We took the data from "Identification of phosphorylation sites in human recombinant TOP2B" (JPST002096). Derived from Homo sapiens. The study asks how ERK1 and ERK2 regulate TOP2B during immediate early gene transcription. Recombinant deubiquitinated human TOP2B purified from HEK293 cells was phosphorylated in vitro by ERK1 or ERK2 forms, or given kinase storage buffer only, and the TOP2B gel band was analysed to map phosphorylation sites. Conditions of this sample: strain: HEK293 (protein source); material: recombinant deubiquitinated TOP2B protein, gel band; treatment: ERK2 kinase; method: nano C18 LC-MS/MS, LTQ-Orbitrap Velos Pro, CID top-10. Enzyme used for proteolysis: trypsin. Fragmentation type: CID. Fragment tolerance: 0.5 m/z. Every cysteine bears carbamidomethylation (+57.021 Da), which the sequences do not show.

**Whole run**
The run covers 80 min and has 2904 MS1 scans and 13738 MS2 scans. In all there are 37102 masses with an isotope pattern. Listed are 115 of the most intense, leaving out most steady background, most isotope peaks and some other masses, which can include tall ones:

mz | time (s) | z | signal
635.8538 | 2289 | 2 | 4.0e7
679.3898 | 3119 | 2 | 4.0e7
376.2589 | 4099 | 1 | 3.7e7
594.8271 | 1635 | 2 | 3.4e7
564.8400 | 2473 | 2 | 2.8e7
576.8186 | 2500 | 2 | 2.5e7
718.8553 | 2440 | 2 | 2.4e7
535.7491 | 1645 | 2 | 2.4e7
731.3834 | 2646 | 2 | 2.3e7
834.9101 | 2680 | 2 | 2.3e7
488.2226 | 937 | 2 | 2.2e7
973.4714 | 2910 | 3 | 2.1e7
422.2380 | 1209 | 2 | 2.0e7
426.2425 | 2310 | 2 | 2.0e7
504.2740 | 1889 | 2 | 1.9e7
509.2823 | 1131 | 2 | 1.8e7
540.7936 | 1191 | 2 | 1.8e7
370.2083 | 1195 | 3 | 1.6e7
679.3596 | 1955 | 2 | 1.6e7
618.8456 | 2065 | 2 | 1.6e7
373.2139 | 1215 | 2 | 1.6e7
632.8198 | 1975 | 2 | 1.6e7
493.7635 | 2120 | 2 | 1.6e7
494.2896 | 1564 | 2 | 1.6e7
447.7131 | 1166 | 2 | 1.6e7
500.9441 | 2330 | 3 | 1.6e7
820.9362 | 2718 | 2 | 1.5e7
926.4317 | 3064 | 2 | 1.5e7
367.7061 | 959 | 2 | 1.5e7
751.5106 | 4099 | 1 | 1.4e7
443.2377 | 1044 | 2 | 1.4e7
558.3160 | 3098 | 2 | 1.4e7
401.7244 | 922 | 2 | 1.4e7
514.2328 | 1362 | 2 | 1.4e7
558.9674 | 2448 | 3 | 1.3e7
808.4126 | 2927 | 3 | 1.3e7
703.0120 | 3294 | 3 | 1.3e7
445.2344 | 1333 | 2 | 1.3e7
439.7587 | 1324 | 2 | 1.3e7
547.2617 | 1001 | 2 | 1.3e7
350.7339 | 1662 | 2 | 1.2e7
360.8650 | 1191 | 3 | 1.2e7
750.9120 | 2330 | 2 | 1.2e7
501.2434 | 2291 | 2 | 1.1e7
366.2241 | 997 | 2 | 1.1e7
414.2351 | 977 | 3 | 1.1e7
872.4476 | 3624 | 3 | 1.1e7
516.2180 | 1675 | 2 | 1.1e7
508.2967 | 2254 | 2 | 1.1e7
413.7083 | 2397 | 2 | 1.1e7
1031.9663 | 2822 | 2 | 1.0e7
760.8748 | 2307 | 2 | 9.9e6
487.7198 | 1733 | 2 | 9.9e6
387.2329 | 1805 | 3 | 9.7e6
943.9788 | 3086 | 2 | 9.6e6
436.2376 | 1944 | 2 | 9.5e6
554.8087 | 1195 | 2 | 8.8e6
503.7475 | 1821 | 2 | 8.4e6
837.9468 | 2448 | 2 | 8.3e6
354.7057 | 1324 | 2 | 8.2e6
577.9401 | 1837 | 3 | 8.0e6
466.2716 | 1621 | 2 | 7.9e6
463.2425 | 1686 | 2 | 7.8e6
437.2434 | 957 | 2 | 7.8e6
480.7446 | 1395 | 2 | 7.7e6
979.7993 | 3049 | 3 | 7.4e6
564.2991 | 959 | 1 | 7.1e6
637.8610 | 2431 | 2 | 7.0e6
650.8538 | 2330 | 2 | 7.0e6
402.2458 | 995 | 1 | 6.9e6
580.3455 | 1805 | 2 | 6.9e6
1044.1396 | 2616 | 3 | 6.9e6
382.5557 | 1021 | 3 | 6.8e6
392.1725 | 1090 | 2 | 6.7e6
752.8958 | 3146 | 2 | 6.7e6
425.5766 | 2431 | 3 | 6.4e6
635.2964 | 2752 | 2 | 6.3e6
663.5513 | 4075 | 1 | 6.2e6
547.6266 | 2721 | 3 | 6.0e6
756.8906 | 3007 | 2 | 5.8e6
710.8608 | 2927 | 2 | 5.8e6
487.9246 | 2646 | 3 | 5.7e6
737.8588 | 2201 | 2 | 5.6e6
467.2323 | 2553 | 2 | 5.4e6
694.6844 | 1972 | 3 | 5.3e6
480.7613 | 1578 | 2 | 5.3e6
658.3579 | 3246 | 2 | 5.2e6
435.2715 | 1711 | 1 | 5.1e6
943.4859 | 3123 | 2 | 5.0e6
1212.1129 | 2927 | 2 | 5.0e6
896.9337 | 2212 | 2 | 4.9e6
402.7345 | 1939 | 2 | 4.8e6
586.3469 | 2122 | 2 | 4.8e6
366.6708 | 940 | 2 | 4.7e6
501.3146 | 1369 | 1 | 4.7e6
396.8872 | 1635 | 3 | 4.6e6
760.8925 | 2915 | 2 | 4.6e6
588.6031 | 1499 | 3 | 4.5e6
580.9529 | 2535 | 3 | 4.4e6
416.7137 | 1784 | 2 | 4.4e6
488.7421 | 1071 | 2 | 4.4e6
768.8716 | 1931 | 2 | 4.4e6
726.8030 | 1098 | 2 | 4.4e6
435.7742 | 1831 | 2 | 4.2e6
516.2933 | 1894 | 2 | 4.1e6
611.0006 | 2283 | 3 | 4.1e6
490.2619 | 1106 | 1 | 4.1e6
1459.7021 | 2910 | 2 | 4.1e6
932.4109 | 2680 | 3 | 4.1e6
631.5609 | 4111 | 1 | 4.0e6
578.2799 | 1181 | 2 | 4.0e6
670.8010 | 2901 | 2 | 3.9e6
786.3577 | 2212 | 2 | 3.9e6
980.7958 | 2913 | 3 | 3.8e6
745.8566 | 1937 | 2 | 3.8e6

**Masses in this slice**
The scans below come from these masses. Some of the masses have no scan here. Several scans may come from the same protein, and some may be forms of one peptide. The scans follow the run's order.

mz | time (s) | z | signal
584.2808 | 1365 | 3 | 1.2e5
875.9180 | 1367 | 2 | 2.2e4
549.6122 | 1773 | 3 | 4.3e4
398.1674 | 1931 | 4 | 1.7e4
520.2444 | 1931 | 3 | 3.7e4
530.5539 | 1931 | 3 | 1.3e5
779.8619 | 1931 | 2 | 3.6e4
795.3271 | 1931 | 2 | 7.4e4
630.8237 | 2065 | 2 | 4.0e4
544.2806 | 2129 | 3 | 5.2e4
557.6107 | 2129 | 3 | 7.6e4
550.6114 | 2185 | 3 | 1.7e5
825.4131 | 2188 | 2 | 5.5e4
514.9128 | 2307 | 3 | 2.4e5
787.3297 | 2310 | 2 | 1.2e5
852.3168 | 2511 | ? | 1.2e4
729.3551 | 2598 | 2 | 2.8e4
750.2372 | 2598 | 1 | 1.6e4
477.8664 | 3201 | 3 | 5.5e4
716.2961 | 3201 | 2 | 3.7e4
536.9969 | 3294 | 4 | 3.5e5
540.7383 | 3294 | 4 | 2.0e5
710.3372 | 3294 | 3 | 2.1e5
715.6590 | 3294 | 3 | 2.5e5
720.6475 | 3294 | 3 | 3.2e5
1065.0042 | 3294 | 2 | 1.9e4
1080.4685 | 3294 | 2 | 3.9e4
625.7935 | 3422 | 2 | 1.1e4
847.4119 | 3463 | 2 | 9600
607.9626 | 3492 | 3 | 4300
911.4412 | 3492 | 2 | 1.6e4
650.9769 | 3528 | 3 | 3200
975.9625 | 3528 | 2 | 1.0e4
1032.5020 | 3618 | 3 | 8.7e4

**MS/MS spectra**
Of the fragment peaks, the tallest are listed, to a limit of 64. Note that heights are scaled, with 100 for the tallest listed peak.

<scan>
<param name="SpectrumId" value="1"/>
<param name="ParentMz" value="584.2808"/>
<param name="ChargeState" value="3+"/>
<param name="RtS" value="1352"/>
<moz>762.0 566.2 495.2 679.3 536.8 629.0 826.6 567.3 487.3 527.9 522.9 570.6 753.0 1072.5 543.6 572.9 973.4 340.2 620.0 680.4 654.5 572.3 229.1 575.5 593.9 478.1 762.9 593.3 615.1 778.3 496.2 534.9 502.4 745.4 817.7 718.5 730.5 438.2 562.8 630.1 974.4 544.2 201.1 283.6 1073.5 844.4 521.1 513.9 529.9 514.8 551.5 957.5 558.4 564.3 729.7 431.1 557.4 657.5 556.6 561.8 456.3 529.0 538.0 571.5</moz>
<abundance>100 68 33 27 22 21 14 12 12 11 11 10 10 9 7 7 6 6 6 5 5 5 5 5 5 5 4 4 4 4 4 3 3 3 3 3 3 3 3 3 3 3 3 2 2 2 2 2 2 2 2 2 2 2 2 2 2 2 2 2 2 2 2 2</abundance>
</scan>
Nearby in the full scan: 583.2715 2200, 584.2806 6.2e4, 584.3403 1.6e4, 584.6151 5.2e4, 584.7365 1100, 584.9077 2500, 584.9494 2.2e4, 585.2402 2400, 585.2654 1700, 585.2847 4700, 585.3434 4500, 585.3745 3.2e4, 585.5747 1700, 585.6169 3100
Peptide: VESQEREDVLAGM[+15.9949]SGK
Confidence: 0.99
Explained peaks: a(2) = 201.1, b(2) = 229.1, y(6)^2 = 283.6, y(7)^2 = 340.2, b(8)^2 = 487.3, y(5) = 495.2, y(5)+i = 496.2, b(9)-H2O^2 = 527.9, b(9)^2 = 536.8, y(6) = 566.2, y(6)+i = 567.3, b(10)^2 = 593.3, b(11)^2 = 629.0, y(12)^2 = 654.5, y(7) = 679.3, y(7)+i = 680.4, y(13)^2 = 718.5, y(14)-H2O^2 = 753.0, y(14)^2 = 762.0, y(8) = 778.3, y(15)^2 = 826.6, b(8) = 973.4, b(8)+i = 974.4, b(9) = 1072.5, b(9)+i = 1073.5

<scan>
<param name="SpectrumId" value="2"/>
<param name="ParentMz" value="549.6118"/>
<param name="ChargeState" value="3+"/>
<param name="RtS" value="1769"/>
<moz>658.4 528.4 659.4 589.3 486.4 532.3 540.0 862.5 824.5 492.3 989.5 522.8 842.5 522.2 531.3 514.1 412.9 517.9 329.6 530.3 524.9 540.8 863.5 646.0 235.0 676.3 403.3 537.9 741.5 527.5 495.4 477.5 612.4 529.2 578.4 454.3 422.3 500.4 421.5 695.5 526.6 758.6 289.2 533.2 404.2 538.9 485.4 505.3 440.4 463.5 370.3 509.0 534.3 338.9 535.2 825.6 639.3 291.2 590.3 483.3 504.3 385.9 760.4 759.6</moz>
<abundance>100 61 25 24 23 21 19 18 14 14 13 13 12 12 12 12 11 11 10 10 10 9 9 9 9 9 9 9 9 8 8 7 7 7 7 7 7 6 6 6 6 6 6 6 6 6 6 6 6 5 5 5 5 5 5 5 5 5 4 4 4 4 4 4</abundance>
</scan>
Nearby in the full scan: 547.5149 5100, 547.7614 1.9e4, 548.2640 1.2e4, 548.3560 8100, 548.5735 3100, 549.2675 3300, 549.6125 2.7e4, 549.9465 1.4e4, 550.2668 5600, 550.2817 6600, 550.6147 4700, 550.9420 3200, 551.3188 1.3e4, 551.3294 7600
Peptide: KLQLEETM[+15.9949]PS[-18.0106]PYGR
Confidence: 0.85
Explained peaks: y(6)^2 = 329.6, b(3) = 370.3, y(7)^2 = 403.3, b(7)-H2O^2 = 412.9, b(4) = 483.3, b(8)-H2O^2 = 486.4, y(4) = 492.3, b(8)^2 = 495.4, b(10)^2 = 578.4, b(5) = 612.4, y(11)^2 = 639.3, y(6) = 658.4, y(6)+i = 659.4, b(6) = 741.5, b(7)-H2O = 824.5, b(7)-H2O+i = 825.6, b(7) = 842.5, b(8) = 989.5

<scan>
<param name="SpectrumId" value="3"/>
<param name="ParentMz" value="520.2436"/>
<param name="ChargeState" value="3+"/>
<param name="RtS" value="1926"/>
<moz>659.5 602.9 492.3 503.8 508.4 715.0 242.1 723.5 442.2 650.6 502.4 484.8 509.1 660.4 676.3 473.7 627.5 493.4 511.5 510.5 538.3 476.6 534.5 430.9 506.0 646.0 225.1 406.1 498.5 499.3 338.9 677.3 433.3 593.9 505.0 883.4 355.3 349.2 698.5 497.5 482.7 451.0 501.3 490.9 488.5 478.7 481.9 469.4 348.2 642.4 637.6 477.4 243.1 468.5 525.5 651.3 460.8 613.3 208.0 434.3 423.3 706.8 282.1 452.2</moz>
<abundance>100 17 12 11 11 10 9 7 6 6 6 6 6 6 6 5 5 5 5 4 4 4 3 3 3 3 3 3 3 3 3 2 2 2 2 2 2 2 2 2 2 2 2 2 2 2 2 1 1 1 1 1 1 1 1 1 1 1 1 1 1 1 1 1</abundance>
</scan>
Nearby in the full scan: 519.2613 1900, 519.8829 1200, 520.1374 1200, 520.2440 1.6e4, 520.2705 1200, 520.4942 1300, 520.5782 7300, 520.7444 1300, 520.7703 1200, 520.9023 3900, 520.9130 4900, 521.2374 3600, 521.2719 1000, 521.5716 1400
Peptide: no peptide assigned

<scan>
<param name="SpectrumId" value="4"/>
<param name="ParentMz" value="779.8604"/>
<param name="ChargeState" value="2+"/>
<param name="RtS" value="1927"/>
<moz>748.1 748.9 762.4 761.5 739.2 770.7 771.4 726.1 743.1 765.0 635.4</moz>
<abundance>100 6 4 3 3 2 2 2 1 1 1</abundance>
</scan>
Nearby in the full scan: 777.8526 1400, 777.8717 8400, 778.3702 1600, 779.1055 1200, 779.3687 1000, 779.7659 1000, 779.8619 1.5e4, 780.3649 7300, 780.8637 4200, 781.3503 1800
Peptide: not identified

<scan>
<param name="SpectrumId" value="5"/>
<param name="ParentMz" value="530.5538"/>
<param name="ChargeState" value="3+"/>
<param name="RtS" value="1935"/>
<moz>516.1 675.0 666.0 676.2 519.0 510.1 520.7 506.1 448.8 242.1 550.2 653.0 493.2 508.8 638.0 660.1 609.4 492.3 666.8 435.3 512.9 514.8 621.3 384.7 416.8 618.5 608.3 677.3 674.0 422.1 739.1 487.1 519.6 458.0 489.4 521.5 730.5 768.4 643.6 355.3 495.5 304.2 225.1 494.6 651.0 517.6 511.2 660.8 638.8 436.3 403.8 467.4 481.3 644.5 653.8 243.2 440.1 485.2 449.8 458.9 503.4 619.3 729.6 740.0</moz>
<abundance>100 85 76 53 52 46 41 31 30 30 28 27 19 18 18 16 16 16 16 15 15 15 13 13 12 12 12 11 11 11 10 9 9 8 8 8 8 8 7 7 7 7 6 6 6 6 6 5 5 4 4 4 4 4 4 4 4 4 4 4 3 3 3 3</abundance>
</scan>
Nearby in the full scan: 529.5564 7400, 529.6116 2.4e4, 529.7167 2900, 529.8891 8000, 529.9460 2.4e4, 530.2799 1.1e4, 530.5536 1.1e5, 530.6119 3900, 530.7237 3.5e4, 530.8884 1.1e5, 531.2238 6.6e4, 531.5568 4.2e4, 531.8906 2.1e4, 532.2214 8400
Peptide: LQLEETM[+15.9949]PSPYGR, carrying an iron(III) ion in place of three protons (+52.911 Da) at an undetermined site
Confidence: 0.90
Explained peaks: b(2)-NH3 = 225.1, b(2) = 242.1, b(3) = 355.3, b(7)-H2O^2 = 448.8, b(7)^2 = 458.0, y(4) = 492.3, b(8)^2 = 506.1, y(10)^2 = 618.5, y(11)^2 = 675.0

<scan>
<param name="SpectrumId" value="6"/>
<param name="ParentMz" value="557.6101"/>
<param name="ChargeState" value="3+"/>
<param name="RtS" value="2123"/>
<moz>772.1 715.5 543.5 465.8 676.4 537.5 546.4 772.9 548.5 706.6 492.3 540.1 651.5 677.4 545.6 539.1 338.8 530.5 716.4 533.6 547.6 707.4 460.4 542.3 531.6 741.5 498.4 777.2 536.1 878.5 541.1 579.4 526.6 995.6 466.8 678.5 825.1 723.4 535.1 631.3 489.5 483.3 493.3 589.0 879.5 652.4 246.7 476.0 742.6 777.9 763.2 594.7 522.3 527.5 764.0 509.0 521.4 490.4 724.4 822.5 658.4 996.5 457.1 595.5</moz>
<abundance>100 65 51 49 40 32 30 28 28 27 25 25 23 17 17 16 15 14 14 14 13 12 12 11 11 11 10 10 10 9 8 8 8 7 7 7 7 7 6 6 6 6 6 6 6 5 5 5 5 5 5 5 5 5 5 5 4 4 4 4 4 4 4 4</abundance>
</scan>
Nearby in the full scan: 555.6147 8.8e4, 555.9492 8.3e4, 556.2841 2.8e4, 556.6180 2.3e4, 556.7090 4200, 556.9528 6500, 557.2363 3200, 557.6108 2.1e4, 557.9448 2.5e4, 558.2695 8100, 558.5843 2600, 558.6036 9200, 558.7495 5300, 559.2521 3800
Relative to scan 2, this peptide measures about 23.99 Da heavier. Shared peaks include scan 2's b(4) and y(4). Shifted by that mass, divided by the ion's charge: scan 2's y(11)^2 to 651.5.
Peptide: KLQLEETMPSPYGR with a sodium ion in place of a proton (+21.982 Da) (unlocalised)
Confidence: 0.90
Explained peaks: y(6)^2 = 338.8, b(4) = 483.3, y(4) = 492.3, y(4)+i = 493.3, b(8)^2 = 498.4, y(9)^2 = 530.5, b(9)^2 = 546.4, y(5) = 579.4, y(10)^2 = 594.7, y(11)^2 = 651.5, y(6)-H2O = 658.4, y(6) = 676.4, y(6)+i = 677.4, y(12)^2 = 715.5, y(13)^2 = 772.1, b(8) = 995.6, b(8)+i = 996.5

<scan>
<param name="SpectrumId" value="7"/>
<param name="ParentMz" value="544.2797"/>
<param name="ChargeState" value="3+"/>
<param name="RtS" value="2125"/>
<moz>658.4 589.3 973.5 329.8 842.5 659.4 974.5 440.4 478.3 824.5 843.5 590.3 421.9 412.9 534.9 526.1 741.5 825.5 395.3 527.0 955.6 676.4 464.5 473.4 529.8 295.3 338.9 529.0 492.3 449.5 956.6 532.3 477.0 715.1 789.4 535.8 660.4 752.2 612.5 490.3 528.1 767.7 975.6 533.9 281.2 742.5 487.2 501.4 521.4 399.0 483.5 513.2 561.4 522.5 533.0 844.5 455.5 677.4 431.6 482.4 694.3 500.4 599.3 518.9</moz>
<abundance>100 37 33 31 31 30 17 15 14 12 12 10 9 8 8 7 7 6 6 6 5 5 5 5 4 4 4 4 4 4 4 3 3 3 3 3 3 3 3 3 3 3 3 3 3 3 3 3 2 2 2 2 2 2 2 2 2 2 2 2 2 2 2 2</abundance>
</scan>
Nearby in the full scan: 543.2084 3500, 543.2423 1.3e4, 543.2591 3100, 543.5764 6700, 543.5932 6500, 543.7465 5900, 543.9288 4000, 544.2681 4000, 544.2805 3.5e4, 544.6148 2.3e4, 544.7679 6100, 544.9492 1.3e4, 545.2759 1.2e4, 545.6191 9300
Relative to scan 2, this peptide measures about 16.00 Da lighter. The peaks in common include scan 2's b(4), b(5), b(6), b(7), y(4), y(6) and y(6)^2. Shifted by that mass: that scan's b(8) to 973.5.
Peptide: KLQLEETMPS[-18.0106]PYGR
Confidence: 0.90
Explained peaks: y(6)^2 = 329.8, b(7)-H2O^2 = 412.9, b(7)^2 = 421.9, b(8)-H2O^2 = 478.3, b(4) = 483.5, y(4) = 492.3, y(5) = 561.4, b(5) = 612.5, y(6) = 658.4, y(6)+i = 659.4, b(6) = 741.5, b(6)+i = 742.5, y(7) = 789.4, b(7)-H2O = 824.5, b(7) = 842.5, b(7)+i = 843.5, b(8)-H2O = 955.6, b(8) = 973.5, b(8)+i = 974.5

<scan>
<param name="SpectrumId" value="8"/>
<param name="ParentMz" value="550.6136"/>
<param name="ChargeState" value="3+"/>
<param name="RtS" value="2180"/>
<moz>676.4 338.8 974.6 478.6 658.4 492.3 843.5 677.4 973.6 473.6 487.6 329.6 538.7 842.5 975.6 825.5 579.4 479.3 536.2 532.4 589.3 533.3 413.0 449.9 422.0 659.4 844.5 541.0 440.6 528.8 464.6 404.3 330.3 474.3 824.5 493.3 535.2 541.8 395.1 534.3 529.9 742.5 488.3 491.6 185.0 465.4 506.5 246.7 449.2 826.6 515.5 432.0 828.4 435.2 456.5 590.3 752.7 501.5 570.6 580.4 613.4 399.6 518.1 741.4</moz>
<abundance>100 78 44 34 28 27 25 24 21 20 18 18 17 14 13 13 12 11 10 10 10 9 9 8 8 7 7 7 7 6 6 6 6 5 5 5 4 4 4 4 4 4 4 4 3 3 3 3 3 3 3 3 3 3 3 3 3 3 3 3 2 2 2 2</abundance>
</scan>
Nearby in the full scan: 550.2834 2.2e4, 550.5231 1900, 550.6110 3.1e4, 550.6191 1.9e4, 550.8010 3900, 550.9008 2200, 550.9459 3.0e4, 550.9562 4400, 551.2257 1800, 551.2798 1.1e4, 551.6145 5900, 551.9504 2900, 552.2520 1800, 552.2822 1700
Compared with scan 6, this peptide measures about 20.99 Da lighter. The peaks in common include scan 6's y(4), y(5), y(6) and y(6)^2. Moved by the same mass, divided by the ion's charge: that scan's b(8) to 974.6, b(8)^2 to 487.6, b(9)^2 to 536.2.
Peptide: KLQ[+0.9840]LEETMPSPYGR
Confidence: 0.85
Lower-ranked matches: KLQLEETMPSPYGR as its M+1 isotope (0.05)
A deamidated peptide is hard to tell from a heavier isotope of the unmodified one.
Explained peaks under the best match: y(4)^2 = 246.7, y(6)^2 = 338.8, y(7)^2 = 404.3, y(4)-H2O = 474.3, b(8)^2 = 487.6, y(4) = 492.3, y(4)+i = 493.3, b(9)^2 = 536.2, y(5) = 579.4, y(5)+i = 580.4, b(5) = 613.4, y(6)-H2O = 658.4, y(6) = 676.4, y(6)+i = 677.4, b(6) = 742.5, b(7)-H2O = 825.5, b(7)-H2O+i = 826.6, b(7) = 843.5, b(7)+i = 844.5, b(8) = 974.6, b(8)+i = 975.6

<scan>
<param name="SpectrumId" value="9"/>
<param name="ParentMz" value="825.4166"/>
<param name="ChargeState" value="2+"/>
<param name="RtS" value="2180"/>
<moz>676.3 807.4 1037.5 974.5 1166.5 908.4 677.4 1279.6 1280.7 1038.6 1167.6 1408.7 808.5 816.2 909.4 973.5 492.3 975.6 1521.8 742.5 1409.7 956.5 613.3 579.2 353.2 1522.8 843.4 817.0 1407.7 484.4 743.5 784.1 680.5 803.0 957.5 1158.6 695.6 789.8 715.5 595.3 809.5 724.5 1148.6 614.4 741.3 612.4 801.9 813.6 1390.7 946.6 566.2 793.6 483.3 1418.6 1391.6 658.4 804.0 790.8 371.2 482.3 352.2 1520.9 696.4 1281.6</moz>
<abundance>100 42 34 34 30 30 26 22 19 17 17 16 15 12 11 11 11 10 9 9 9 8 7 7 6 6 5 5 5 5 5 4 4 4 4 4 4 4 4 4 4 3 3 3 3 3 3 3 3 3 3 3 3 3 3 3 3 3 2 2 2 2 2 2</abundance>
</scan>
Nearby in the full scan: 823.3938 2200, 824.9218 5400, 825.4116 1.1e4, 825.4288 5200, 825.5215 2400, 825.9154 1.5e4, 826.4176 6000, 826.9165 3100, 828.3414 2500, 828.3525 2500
Same neutral mass as scan 8, at another charge and at about the same time. Recurring here: that scan's b(5), b(6), b(7), b(8), y(4), y(5) and y(6).
Peptide: KLQ[+0.9840]LEETMPSPYGR
Confidence: 0.95
Explained peaks: b(3)-H2O = 353.2, b(3) = 371.2, b(4) = 484.4, y(4) = 492.3, y(5) = 579.2, b(5)-H2O = 595.3, b(5) = 613.3, b(5)+i = 614.4, y(6)-H2O = 658.4, y(6) = 676.3, y(6)+i = 677.4, b(6)-H2O = 724.5, b(6) = 742.5, b(6)+i = 743.5, y(7) = 807.4, y(7)+i = 808.5, precursor-H2O^2 = 816.2, b(7) = 843.4, y(8) = 908.4, y(8)+i = 909.4, a(8) = 946.6, b(8)-H2O = 956.5, b(8) = 974.5, b(8)+i = 975.6, y(9) = 1037.5, y(9)+i = 1038.6, y(10)-H2O = 1148.6, b(10) = 1158.6, y(10) = 1166.5, y(10)+i = 1167.6, y(11) = 1279.6, y(11)+i = 1280.7, y(12) = 1408.7, y(12)+i = 1409.7, b(12) = 1418.6, y(13) = 1521.8, y(13)+i = 1522.8

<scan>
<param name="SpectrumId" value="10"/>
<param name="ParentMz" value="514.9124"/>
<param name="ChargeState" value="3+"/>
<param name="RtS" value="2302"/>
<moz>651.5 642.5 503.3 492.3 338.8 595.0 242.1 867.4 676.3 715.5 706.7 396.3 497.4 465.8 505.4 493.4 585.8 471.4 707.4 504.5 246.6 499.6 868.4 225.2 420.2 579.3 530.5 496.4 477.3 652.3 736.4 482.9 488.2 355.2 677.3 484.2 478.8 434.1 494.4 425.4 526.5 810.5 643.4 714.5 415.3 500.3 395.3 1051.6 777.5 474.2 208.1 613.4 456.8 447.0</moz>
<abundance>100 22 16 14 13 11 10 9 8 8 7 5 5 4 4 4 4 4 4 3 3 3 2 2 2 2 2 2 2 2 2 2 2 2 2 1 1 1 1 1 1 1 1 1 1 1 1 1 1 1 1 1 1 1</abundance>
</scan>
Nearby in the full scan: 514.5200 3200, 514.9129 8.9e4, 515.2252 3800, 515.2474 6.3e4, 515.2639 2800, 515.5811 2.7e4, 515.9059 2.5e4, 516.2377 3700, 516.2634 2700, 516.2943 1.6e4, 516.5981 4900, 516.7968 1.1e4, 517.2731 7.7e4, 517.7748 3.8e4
Peptide: no peptide assigned

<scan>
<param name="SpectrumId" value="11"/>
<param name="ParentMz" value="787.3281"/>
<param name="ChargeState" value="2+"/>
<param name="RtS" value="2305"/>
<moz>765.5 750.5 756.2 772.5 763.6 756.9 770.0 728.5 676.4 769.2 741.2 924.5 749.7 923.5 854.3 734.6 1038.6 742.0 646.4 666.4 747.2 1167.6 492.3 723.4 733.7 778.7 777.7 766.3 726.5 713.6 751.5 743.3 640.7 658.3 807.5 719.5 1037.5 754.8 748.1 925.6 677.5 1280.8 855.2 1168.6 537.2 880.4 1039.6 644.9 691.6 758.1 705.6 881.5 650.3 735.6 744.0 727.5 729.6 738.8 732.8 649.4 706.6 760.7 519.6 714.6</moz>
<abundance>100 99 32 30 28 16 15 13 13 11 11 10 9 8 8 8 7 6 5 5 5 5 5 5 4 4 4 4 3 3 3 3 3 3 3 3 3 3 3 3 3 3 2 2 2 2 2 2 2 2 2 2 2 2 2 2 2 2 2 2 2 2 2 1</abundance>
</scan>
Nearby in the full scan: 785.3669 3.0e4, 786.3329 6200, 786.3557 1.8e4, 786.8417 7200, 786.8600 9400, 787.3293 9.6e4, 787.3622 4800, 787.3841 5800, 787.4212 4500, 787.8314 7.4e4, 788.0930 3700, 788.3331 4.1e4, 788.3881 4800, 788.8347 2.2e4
Peptide: LQLEETMPSPYGR and an iron(III) ion in place of three protons (+52.911 Da), position not fixed by the fragments
Confidence: 0.35
Explained peaks: y(4) = 492.3, b(4) = 537.2, b(5) = 666.4, y(6) = 676.4, y(6)+i = 677.5, y(7) = 807.5, b(7)-H2O = 880.4, y(9) = 1037.5

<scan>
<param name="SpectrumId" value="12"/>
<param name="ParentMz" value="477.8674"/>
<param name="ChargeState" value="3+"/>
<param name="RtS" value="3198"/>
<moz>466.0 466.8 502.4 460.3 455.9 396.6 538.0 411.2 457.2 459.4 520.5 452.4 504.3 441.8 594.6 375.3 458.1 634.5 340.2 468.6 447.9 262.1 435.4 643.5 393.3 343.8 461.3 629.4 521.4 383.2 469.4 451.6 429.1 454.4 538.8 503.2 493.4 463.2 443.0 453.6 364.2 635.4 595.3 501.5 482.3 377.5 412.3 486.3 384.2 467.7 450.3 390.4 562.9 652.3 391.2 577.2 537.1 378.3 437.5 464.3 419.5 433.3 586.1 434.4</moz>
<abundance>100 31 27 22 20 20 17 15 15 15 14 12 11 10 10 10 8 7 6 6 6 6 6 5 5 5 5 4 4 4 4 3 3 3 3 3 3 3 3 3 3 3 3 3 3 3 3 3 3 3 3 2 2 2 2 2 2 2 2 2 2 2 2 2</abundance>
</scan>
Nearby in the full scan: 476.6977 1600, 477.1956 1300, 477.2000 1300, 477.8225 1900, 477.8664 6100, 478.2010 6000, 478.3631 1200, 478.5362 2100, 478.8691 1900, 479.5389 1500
Peptide: EDLAAFVEELDK, carrying an iron(III) ion in place of three protons (+52.911 Da) at an undetermined site
Confidence: 0.90
Explained peaks: y(2) = 262.1, y(3) = 375.3, b(4)-H2O = 411.2, b(4)-H2O+i = 412.3, b(8)-H2O^2 = 455.9, y(8)^2 = 502.4, y(4) = 504.3, y(9)^2 = 538.0, y(10)^2 = 594.6

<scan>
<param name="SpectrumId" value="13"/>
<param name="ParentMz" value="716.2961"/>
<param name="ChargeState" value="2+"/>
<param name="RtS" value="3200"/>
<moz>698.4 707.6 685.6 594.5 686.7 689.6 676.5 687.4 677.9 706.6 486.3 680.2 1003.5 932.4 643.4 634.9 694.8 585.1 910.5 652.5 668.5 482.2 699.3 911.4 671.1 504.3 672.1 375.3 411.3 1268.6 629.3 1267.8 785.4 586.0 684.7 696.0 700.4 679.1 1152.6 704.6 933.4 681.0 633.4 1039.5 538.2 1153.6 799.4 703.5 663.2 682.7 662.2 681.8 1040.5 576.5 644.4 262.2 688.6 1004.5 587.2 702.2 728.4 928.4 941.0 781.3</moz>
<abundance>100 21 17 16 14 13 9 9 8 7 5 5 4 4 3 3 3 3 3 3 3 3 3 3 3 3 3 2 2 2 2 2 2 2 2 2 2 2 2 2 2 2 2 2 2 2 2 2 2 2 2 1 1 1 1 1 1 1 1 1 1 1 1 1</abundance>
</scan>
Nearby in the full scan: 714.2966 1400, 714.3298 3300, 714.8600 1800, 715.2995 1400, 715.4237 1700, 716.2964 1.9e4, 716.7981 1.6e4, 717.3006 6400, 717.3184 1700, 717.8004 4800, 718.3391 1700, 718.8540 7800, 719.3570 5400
The same neutral mass as scan 12, at another charge and at about the same time. The peaks in common include scan 12's y(3), y(4) and y(10)^2.
Peptide: EDLAAFVEELDK plus an iron(III) ion in place of three protons (+52.911 Da), site not determined
Confidence: 0.90
Explained peaks: y(3) = 375.3, b(4)-H2O = 411.3, b(5)-H2O = 482.2, y(4)-H2O = 486.3, y(4) = 504.3, y(10)^2 = 594.5, b(6)-H2O = 629.3, precursor-H2O^2 = 707.6, y(6) = 785.4, b(8)-H2O = 910.5, y(7) = 932.4, y(7)+i = 933.4, y(8) = 1003.5, y(8)+i = 1004.5

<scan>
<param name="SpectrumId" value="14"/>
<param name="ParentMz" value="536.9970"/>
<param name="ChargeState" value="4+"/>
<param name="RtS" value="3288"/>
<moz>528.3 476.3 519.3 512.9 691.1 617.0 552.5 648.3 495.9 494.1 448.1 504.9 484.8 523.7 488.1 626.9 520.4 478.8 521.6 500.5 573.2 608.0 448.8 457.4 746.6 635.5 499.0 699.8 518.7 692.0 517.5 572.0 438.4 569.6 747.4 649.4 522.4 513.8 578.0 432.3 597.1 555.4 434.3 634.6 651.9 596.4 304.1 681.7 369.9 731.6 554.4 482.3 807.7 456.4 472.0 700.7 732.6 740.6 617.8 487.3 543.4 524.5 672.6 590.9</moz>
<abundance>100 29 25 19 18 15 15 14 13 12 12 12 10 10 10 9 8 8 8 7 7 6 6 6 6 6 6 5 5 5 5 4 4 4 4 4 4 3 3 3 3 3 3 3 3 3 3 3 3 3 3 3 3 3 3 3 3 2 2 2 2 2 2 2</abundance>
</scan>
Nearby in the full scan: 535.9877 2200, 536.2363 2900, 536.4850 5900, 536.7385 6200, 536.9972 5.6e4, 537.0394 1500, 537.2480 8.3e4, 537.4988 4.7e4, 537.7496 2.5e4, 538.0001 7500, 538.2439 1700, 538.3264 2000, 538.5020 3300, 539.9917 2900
Peptide: EDLAAFVEELDKVESQER plus a calcium ion in place of two protons (+37.947 Da), site not determined
Confidence: 0.90
Explained peaks: y(3) = 432.3, y(8)^2 = 495.9, b(9)-H2O^2 = 512.9, y(4) = 519.3, y(4)+i = 520.4, y(9)^2 = 552.5, y(10)^2 = 617.0, b(11)-H2O^2 = 626.9, y(5) = 648.3, y(5)+i = 649.4, b(12)-H2O^2 = 691.1, b(7) = 746.6

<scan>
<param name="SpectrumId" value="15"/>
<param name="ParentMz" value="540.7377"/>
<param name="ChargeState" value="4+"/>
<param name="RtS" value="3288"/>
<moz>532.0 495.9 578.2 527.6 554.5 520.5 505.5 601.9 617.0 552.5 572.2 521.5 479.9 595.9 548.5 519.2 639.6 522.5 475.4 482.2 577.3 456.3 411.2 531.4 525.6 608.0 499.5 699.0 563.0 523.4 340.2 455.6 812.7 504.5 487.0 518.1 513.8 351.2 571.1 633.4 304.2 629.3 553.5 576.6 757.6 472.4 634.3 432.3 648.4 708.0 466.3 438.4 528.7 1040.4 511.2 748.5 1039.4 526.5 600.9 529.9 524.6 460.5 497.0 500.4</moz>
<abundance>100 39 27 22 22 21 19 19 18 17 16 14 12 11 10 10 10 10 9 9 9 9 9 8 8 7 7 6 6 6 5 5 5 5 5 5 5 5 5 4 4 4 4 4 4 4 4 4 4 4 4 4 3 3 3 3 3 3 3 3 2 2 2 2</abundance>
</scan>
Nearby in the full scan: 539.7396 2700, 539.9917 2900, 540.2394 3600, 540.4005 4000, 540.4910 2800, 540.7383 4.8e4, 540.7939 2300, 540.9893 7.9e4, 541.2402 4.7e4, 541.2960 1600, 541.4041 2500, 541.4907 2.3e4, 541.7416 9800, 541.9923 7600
Against scan 14, the neutral mass is about 14.96 Da heavier. The peaks in common include scan 14's y(3), y(4), y(5), y(8)^2, y(9)^2 and y(10)^2.
Peptide: EDLAAFVEELDKVESQER + an iron(III) ion in place of three protons (+52.911 Da) (site open)
Confidence: 0.90
Explained peaks: y(2) = 304.2, b(3)-H2O = 340.2, b(4)-H2O = 411.2, y(3) = 432.3, b(5)-H2O = 482.2, y(8)^2 = 495.9, y(12)^3 = 505.5, y(4) = 519.2, b(9)-H2O^2 = 520.5, y(9)^2 = 552.5, y(13)^3 = 554.5, y(14)^3 = 578.2, y(15)^3 = 601.9, y(10)^2 = 617.0, b(6)-H2O = 629.3, y(16)^3 = 639.6, y(5) = 648.4

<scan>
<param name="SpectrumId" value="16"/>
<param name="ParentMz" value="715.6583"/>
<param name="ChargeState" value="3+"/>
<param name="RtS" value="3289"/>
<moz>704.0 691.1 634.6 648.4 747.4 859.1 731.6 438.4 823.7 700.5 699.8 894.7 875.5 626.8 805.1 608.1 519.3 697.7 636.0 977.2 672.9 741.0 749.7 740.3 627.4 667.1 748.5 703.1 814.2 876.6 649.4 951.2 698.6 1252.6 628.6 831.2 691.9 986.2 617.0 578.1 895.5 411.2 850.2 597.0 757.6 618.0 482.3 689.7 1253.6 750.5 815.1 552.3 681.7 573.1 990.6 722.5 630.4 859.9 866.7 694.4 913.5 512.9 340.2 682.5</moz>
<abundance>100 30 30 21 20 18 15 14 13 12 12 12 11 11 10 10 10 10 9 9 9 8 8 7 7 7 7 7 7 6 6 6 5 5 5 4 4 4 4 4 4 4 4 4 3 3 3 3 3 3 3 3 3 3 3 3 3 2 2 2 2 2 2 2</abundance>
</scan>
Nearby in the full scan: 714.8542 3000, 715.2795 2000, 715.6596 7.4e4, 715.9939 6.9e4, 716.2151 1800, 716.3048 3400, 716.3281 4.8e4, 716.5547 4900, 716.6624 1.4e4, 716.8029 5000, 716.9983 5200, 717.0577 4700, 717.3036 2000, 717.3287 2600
The same neutral mass as scan 14, at another charge and at about the same time. A modification may sit on another residue here, which would move the fragments between the two sites. Recurring here: scan 14's y(4), y(5) and y(9)^2.
Peptide: EDLAAFVEELDKVESQER, carrying a calcium ion in place of two protons (+37.947 Da) at an undetermined site
Confidence: 0.90
Explained peaks: b(3)-H2O = 340.2, b(4)-H2O = 411.2, y(7)^2 or b(8)^2 = 438.4, b(5)-H2O = 482.3, y(4) = 519.3, y(9)^2 = 552.3, b(11)-H2O^2 or y(10)-H2O^2 = 626.8, y(5)-H2O = 630.4, y(16)^3 = 634.6, y(10)^2 or b(11)^2 = 636.0, y(5) = 648.4, y(5)+i = 649.4, y(17)^3 = 672.9, b(12)-H2O^2 = 691.1, b(12)^2 = 699.8, y(11)^2 = 700.5, y(6) = 747.4, y(6)+i = 748.5, b(14)-H2O^2 = 805.1, y(13)^2 = 823.7, y(14)^2 = 859.1, y(7) or b(8) = 875.5, y(15)^2 = 894.7, y(16)^2 = 951.2, b(17)-H2O^2 = 977.2, b(17)^2 = 986.2, y(8) = 990.6

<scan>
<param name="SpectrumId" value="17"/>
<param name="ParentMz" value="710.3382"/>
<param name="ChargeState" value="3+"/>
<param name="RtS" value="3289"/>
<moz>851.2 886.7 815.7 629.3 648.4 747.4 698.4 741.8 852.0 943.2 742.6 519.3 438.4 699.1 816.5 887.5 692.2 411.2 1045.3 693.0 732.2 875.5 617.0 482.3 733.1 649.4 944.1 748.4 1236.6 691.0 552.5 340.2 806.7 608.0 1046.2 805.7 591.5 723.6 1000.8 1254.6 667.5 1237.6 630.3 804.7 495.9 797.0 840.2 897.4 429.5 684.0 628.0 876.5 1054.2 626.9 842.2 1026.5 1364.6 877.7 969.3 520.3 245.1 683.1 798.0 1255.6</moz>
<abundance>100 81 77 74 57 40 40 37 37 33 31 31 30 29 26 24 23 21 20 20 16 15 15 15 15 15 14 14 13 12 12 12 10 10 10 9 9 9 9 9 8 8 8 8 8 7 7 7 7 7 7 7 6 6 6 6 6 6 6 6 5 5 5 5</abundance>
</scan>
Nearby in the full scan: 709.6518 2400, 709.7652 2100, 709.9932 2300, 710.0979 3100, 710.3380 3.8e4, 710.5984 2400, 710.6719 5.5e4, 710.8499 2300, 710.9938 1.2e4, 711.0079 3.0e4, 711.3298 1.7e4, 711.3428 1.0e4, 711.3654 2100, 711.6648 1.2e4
Relative to scan 16, the neutral mass is about 15.96 Da lighter. The peaks in common include that scan's y(4), y(5), y(6) and y(9)^2. Moved by the same mass, divided by the ion's charge: that scan's y(13)^2 to 815.7, y(14)^2 to 851.2, y(15)^2 to 886.7, y(16)^2 to 943.2, y(17)^3 to 667.5.
Peptide: EDLAAFVEELDKVESQER plus a sodium ion in place of a proton (+21.982 Da), site not determined
Confidence: 0.90
Explained peaks: b(2) = 245.1, b(3)-H2O = 340.2, b(4)-H2O = 411.2, y(7)^2 or b(8)^2 = 438.4, b(5)-H2O = 482.3, y(8)^2 = 495.9, y(4) = 519.3, y(4)+i = 520.3, y(9)^2 = 552.5, y(15)^3 = 591.5, y(16)^3 or b(6)-H2O = 629.3, y(5) = 648.4, y(5)+i = 649.4, y(17)^3 = 667.5, b(12)^2 or y(11)^2 = 692.2, y(12)^2 or b(13)^2 = 741.8, y(6) = 747.4, y(6)+i = 748.4, b(14)-H2O^2 = 797.0, y(13)^2 = 815.7, y(14)^2 = 851.2, y(7) = 875.5, y(7)+i = 876.5, y(15)^2 = 886.7, y(16)^2 = 943.2, y(17)^2 = 1000.8, b(9) = 1026.5, b(11)-H2O or y(10)-H2O = 1236.6, b(11) or y(10) = 1254.6, b(12)-H2O = 1364.6

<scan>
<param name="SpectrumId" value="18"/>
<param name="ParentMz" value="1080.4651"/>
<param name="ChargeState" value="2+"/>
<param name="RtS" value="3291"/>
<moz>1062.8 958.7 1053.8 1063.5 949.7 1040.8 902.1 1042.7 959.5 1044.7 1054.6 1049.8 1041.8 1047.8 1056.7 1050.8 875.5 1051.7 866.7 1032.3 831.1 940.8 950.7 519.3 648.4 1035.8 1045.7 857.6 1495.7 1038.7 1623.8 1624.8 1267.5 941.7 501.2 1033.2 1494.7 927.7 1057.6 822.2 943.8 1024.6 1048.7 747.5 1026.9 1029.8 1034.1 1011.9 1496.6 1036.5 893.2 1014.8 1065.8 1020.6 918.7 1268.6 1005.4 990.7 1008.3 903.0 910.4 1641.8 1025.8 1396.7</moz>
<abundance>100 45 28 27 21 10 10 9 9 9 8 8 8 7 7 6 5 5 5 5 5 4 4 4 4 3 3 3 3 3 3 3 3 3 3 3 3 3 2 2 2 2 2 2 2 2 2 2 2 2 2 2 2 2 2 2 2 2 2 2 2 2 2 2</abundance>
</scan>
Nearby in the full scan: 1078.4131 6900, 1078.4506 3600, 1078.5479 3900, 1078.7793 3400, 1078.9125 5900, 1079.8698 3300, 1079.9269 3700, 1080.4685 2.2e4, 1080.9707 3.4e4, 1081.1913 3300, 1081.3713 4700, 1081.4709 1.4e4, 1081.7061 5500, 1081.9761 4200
Against scan 16, the neutral mass is about 14.96 Da heavier. Shared peaks include that scan's y(4), y(5) and y(6). Moved by the same mass, divided by the ion's charge: that scan's y(13)^2 to 831.1, y(15)^2 to 902.1, y(16)^2 to 958.7.
Peptide: EDLAAFVEELDKVESQER and an iron(III) ion in place of three protons (+52.911 Da), position not fixed by the fragments
Confidence: 0.90
Explained peaks: y(4)-H2O = 501.2, y(4) = 519.3, y(5) = 648.4, y(6) = 747.5, y(13)^2 = 831.1, y(15)^2 = 902.1, y(16)-H2O^2 = 949.7, y(16)^2 = 958.7, b(13)-H2O = 1494.7, b(14)-H2O = 1623.8, b(14) = 1641.8

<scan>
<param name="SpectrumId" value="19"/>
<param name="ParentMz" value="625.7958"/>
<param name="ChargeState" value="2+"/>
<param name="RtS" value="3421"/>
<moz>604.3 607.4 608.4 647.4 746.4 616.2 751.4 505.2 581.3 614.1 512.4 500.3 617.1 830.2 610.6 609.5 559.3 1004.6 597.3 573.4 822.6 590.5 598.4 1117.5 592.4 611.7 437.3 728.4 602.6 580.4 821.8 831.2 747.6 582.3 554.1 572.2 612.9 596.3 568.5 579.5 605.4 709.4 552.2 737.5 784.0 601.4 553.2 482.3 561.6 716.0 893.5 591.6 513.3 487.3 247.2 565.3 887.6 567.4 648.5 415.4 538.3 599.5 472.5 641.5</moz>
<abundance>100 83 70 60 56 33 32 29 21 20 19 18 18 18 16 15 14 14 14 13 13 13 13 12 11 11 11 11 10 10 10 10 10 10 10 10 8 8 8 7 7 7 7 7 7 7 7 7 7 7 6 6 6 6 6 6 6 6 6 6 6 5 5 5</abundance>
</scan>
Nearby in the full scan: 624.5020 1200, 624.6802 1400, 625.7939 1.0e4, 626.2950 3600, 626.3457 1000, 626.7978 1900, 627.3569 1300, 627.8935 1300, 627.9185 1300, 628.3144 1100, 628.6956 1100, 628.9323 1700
Against scan 13, this peptide measures about 181.00 Da lighter. Shifted by that mass: scan 13's y(6) to 604.3 (y(5) here), y(7) to 751.4 (y(6) here), y(8) to 822.6 (y(7) here).
Peptide: EDLAAFVEELD
Confidence: 0.99
Explained peaks: y(2) = 247.2, b(5)-H2O = 482.3, y(4)-H2O = 487.3, b(5) = 500.3, y(4) = 505.2, y(5) = 604.3, y(5)+i = 605.4, b(6) = 647.4, b(6)+i = 648.5, b(7)-H2O = 728.4, b(7) = 746.4, b(7)+i = 747.6, y(6) = 751.4, y(7) = 822.6, y(8) = 893.5, b(9) = 1004.6, b(10) = 1117.5

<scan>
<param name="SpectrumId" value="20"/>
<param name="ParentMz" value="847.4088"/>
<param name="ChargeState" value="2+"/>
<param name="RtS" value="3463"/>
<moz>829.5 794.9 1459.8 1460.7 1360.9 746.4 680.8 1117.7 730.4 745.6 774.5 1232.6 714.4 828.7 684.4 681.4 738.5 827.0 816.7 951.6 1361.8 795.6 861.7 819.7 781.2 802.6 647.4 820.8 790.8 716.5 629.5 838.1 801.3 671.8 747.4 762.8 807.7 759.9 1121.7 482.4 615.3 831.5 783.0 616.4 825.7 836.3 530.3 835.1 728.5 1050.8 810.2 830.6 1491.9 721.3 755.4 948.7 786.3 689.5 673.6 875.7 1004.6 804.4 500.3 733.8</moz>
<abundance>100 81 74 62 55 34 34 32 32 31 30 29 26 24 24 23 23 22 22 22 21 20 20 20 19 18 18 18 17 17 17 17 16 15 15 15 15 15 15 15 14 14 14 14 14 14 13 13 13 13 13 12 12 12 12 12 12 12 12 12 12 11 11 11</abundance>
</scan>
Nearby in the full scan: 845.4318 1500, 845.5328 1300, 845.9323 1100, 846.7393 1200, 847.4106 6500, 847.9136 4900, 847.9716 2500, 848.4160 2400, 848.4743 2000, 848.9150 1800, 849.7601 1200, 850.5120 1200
Compared with scan 19, the neutral mass is about 443.23 Da heavier. Shared peaks include scan 19's b(5), b(6), b(7), b(9) and b(10). Shifted by that mass: scan 19's y(4) to 948.7 (y(8) here).
Peptide: EDLAAFVEELDKVES
Confidence: 0.99
Explained peaks: b(5)-H2O = 482.4, b(5) = 500.3, b(6)-H2O = 629.5, b(6) = 647.4, b(7)-H2O = 728.5, b(13)^2 = 730.4, b(7) = 746.4, b(7)+i = 747.4, y(14)^2 = 783.0, b(14)^2 = 794.9, y(8) = 948.7, b(9) = 1004.6, b(10) = 1117.7, b(11) = 1232.6, b(12) = 1360.9, b(12)+i = 1361.8, b(13) = 1459.8, b(13)+i = 1460.7

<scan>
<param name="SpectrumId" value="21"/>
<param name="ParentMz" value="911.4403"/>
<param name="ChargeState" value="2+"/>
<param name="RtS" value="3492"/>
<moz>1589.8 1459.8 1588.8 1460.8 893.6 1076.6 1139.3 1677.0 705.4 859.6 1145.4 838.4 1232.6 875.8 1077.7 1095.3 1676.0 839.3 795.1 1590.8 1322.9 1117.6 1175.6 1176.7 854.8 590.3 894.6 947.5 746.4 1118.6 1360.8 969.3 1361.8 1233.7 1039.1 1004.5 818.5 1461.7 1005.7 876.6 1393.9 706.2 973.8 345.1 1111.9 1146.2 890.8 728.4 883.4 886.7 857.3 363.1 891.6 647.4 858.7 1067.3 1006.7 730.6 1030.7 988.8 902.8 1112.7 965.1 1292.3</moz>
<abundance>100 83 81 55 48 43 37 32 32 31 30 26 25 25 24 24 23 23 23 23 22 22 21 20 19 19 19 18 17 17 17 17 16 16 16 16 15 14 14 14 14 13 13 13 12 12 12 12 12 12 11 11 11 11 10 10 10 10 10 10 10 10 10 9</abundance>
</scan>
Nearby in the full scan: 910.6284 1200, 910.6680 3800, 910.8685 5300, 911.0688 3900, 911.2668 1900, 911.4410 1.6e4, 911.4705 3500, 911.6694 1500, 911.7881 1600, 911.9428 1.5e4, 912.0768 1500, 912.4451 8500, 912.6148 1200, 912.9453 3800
Relative to scan 20, the neutral mass is about 128.06 Da heavier. Shared peaks include that scan's b(7), b(9), b(10), b(11), b(12), b(13), b(13)^2 and b(14)^2. Moved by the same mass: scan 20's y(8) to 1076.6 (y(9) here).
Peptide: EDLAAFVEELDKVESQ
Confidence: 0.99
Explained peaks: y(3) = 363.1, y(5) = 590.3, b(6) = 647.4, y(6) = 705.4, b(7)-H2O = 728.4, b(13)^2 = 730.6, b(7) = 746.4, b(14)^2 = 795.1, y(7) = 818.5, precursor-H2O^2 = 902.8, y(8) = 947.5, b(9) = 1004.5, y(9) = 1076.6, y(9)+i = 1077.7, b(10) = 1117.6, b(10)+i = 1118.6, y(10) = 1175.6, y(10)+i = 1176.7, b(11) = 1232.6, b(11)+i = 1233.7, y(11) = 1322.9, b(12) = 1360.8, b(12)+i = 1361.8, y(12) = 1393.9, b(13) = 1459.8, b(13)+i = 1460.8, b(14) = 1588.8

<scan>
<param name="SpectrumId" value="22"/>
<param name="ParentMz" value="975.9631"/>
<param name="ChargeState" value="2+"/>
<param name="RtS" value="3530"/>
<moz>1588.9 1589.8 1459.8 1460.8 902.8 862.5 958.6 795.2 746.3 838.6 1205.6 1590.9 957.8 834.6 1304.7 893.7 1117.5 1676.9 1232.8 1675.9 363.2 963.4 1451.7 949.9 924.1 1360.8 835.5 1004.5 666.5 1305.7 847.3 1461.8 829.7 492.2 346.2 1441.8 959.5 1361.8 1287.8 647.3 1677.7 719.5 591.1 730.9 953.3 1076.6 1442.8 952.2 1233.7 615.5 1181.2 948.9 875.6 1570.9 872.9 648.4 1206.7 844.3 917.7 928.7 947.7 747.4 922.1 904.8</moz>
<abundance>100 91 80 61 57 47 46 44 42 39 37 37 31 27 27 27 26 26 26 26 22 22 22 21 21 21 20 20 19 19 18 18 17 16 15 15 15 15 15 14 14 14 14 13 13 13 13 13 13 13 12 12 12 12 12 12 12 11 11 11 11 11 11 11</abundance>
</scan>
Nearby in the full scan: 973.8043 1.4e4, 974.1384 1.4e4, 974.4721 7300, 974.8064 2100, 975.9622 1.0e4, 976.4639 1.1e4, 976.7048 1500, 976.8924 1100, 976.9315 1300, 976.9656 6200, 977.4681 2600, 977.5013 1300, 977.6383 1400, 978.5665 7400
Against scan 21, this peptide measures about 129.05 Da heavier. The peaks in common include that scan's b(7), b(9), b(10), b(11), b(12), b(13), b(14) and b(14)^2. Shifted by that mass: that scan's y(3) to 492.2 (y(4) here), y(5) to 719.5 (y(6) here), y(6) to 834.6 (y(7) here), y(7) to 947.7 (y(8) here), y(8) to 1076.6 (y(9) here).
Peptide: EDLAAFVEELDKVESQE
Confidence: 0.99
Explained peaks: y(3)-NH3 = 346.2, y(3) = 363.2, y(4) = 492.2, b(6) = 647.3, y(6) = 719.5, b(7) = 746.3, b(7)+i = 747.4, b(14)^2 = 795.2, y(7) = 834.6, b(15)^2 = 838.6, b(8) = 875.6, b(16)^2 or y(16)-H2O^2 = 902.8, y(8) = 947.7, b(9) = 1004.5, y(9) = 1076.6, b(10) = 1117.5, y(10) = 1205.6, y(10)+i = 1206.7, b(11) = 1232.8, b(11)+i = 1233.7, y(11) = 1304.7, y(11)+i = 1305.7, b(12) = 1360.8, b(12)+i = 1361.8, b(13)-H2O = 1441.8, b(13)-H2O+i = 1442.8, y(12) = 1451.7, b(13) = 1459.8, b(13)+i = 1460.8, b(14)-H2O = 1570.9, b(14) = 1588.9, b(14)+i = 1589.8, b(15) = 1675.9, b(15)+i = 1676.9

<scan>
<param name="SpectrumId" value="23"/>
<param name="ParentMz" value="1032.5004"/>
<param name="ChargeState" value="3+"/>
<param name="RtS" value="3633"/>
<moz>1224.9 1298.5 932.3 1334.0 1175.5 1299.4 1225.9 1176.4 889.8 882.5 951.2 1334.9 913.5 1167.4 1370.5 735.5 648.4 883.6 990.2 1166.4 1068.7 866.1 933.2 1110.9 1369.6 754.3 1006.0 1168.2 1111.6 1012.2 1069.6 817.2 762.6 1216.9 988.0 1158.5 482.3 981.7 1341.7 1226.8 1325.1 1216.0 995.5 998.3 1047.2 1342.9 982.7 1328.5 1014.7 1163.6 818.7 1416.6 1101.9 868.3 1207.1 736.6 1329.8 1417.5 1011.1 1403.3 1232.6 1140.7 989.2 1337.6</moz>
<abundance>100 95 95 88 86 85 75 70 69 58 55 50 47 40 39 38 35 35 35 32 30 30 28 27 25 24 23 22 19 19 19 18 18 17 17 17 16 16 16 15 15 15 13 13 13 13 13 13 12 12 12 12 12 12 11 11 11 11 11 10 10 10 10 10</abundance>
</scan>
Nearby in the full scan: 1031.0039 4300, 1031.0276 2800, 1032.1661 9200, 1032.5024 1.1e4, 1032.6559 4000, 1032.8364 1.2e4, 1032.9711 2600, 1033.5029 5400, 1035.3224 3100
Compared with scan 15, the neutral mass is about 935.56 Da heavier. Moved by the same mass, divided by the ion's charge: that scan's y(12)^3 to 817.2 (y(22)^3 here), y(14)^3 to 889.8 (y(24)^3 here), y(15)^3 to 913.5 (y(25)^3 here), y(16)^3 to 951.2 (y(26)^3 here).
Peptide: EDLAAFVEELDKVESQ[+0.9840]EREDVLAGMSGK
Confidence: 0.80
Explained peaks: b(5)-H2O = 482.3, y(14)^2 = 754.3, y(8) = 762.6, y(22)^3 = 817.2, y(16)^2 = 868.3, y(24)^3 = 889.8, y(25)^3 = 913.5, y(17)^2 = 932.3, y(26)^3 = 951.2, y(18)^2 = 990.2, y(20)^2 = 1110.9, b(20)-H2O^2 = 1158.5, b(20)^2 = 1167.4, y(21)^2 = 1175.5, y(22)^2 = 1224.9, b(11) = 1232.6, y(23)^2 = 1298.5, y(24)^2 = 1334.0, b(24)^2 = 1337.6, y(25)^2 = 1369.6, b(25)^2 = 1403.3

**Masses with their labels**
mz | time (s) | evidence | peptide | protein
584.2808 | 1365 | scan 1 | VESQEREDVLAGM[+15.9949]SGK | TOP2B
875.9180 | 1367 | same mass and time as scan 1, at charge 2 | VESQEREDVLAGM[+15.9949]SGK | TOP2B
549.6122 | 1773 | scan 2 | KLQLEETM[+15.9949]PS[-18.0106]PYGR | TOP2B
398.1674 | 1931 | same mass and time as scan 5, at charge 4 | LQLEETM[+15.9949]PSPYGR plus an iron(III) ion in place of three protons (+52.911 Da), site not determined | TOP2B
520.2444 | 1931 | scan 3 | unlabelled | -
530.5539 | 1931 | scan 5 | LQLEETM[+15.9949]PSPYGR + an iron(III) ion in place of three protons (+52.911 Da) (site open) | TOP2B
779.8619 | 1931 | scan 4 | unlabelled | -
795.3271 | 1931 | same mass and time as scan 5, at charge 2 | LQLEETM[+15.9949]PSPYGR with an iron(III) ion in place of three protons (+52.911 Da); the site is not settled | TOP2B
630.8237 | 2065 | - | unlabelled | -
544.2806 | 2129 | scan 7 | KLQLEETMPS[-18.0106]PYGR | TOP2B
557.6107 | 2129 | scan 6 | KLQLEETMPSPYGR with a sodium ion in place of a proton (+21.982 Da); the site is not settled | TOP2B
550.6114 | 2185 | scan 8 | KLQ[+0.9840]LEETMPSPYGR | TOP2B
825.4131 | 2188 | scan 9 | KLQ[+0.9840]LEETMPSPYGR | TOP2B
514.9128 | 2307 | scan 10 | unlabelled | -
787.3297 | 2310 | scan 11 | LQLEETMPSPYGR plus an iron(III) ion in place of three protons (+52.911 Da), site not determined (only a guess) | TOP2B, if the peptide is right
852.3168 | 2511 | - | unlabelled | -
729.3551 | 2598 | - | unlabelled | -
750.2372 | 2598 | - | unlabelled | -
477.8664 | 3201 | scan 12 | EDLAAFVEELDK + an iron(III) ion in place of three protons (+52.911 Da) (site open) | TOP2B
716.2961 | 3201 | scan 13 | EDLAAFVEELDK and an iron(III) ion in place of three protons (+52.911 Da), position not fixed by the fragments | TOP2B
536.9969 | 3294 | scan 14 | EDLAAFVEELDKVESQER with a calcium ion in place of two protons (+37.947 Da); the site is not settled | TOP2B
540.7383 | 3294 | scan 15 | EDLAAFVEELDKVESQER + an iron(III) ion in place of three protons (+52.911 Da) (site open) | TOP2B
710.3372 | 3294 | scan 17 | EDLAAFVEELDKVESQER + a sodium ion in place of a proton (+21.982 Da) (site open) | TOP2B
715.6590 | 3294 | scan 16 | EDLAAFVEELDKVESQER + a calcium ion in place of two protons (+37.947 Da) (site open) | TOP2B
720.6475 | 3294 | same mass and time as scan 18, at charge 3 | EDLAAFVEELDKVESQER + an iron(III) ion in place of three protons (+52.911 Da) (site open) | TOP2B
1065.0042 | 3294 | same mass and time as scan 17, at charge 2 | EDLAAFVEELDKVESQER plus a sodium ion in place of a proton (+21.982 Da), site not determined | TOP2B
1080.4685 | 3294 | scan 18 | EDLAAFVEELDKVESQER, carrying an iron(III) ion in place of three protons (+52.911 Da) at an undetermined site | TOP2B
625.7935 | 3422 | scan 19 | EDLAAFVEELD | TOP2B
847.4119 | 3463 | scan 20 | EDLAAFVEELDKVES | TOP2B
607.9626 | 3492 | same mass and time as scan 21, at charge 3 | EDLAAFVEELDKVESQ | TOP2B
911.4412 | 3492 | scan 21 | EDLAAFVEELDKVESQ | TOP2B
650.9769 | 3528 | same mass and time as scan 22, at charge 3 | EDLAAFVEELDKVESQE | TOP2B
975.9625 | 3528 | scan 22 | EDLAAFVEELDKVESQE | TOP2B
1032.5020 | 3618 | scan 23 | EDLAAFVEELDKVESQ[+0.9840]EREDVLAGMSGK (uncertain) | TOP2B, if the peptide is right

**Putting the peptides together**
- Scans 1, 2, 5, 6, 7, 8, 9, 12, 13, 14, 15, 16, 17, 18, 19, 20, 21 and 22: 9 peptides of DNA topoisomerase 2-beta (TOP2B, Q02880). These scans cover residues 1187-1214 and 1227-1240 of its 1626 residues. Scans 11 and 23 may belong here too.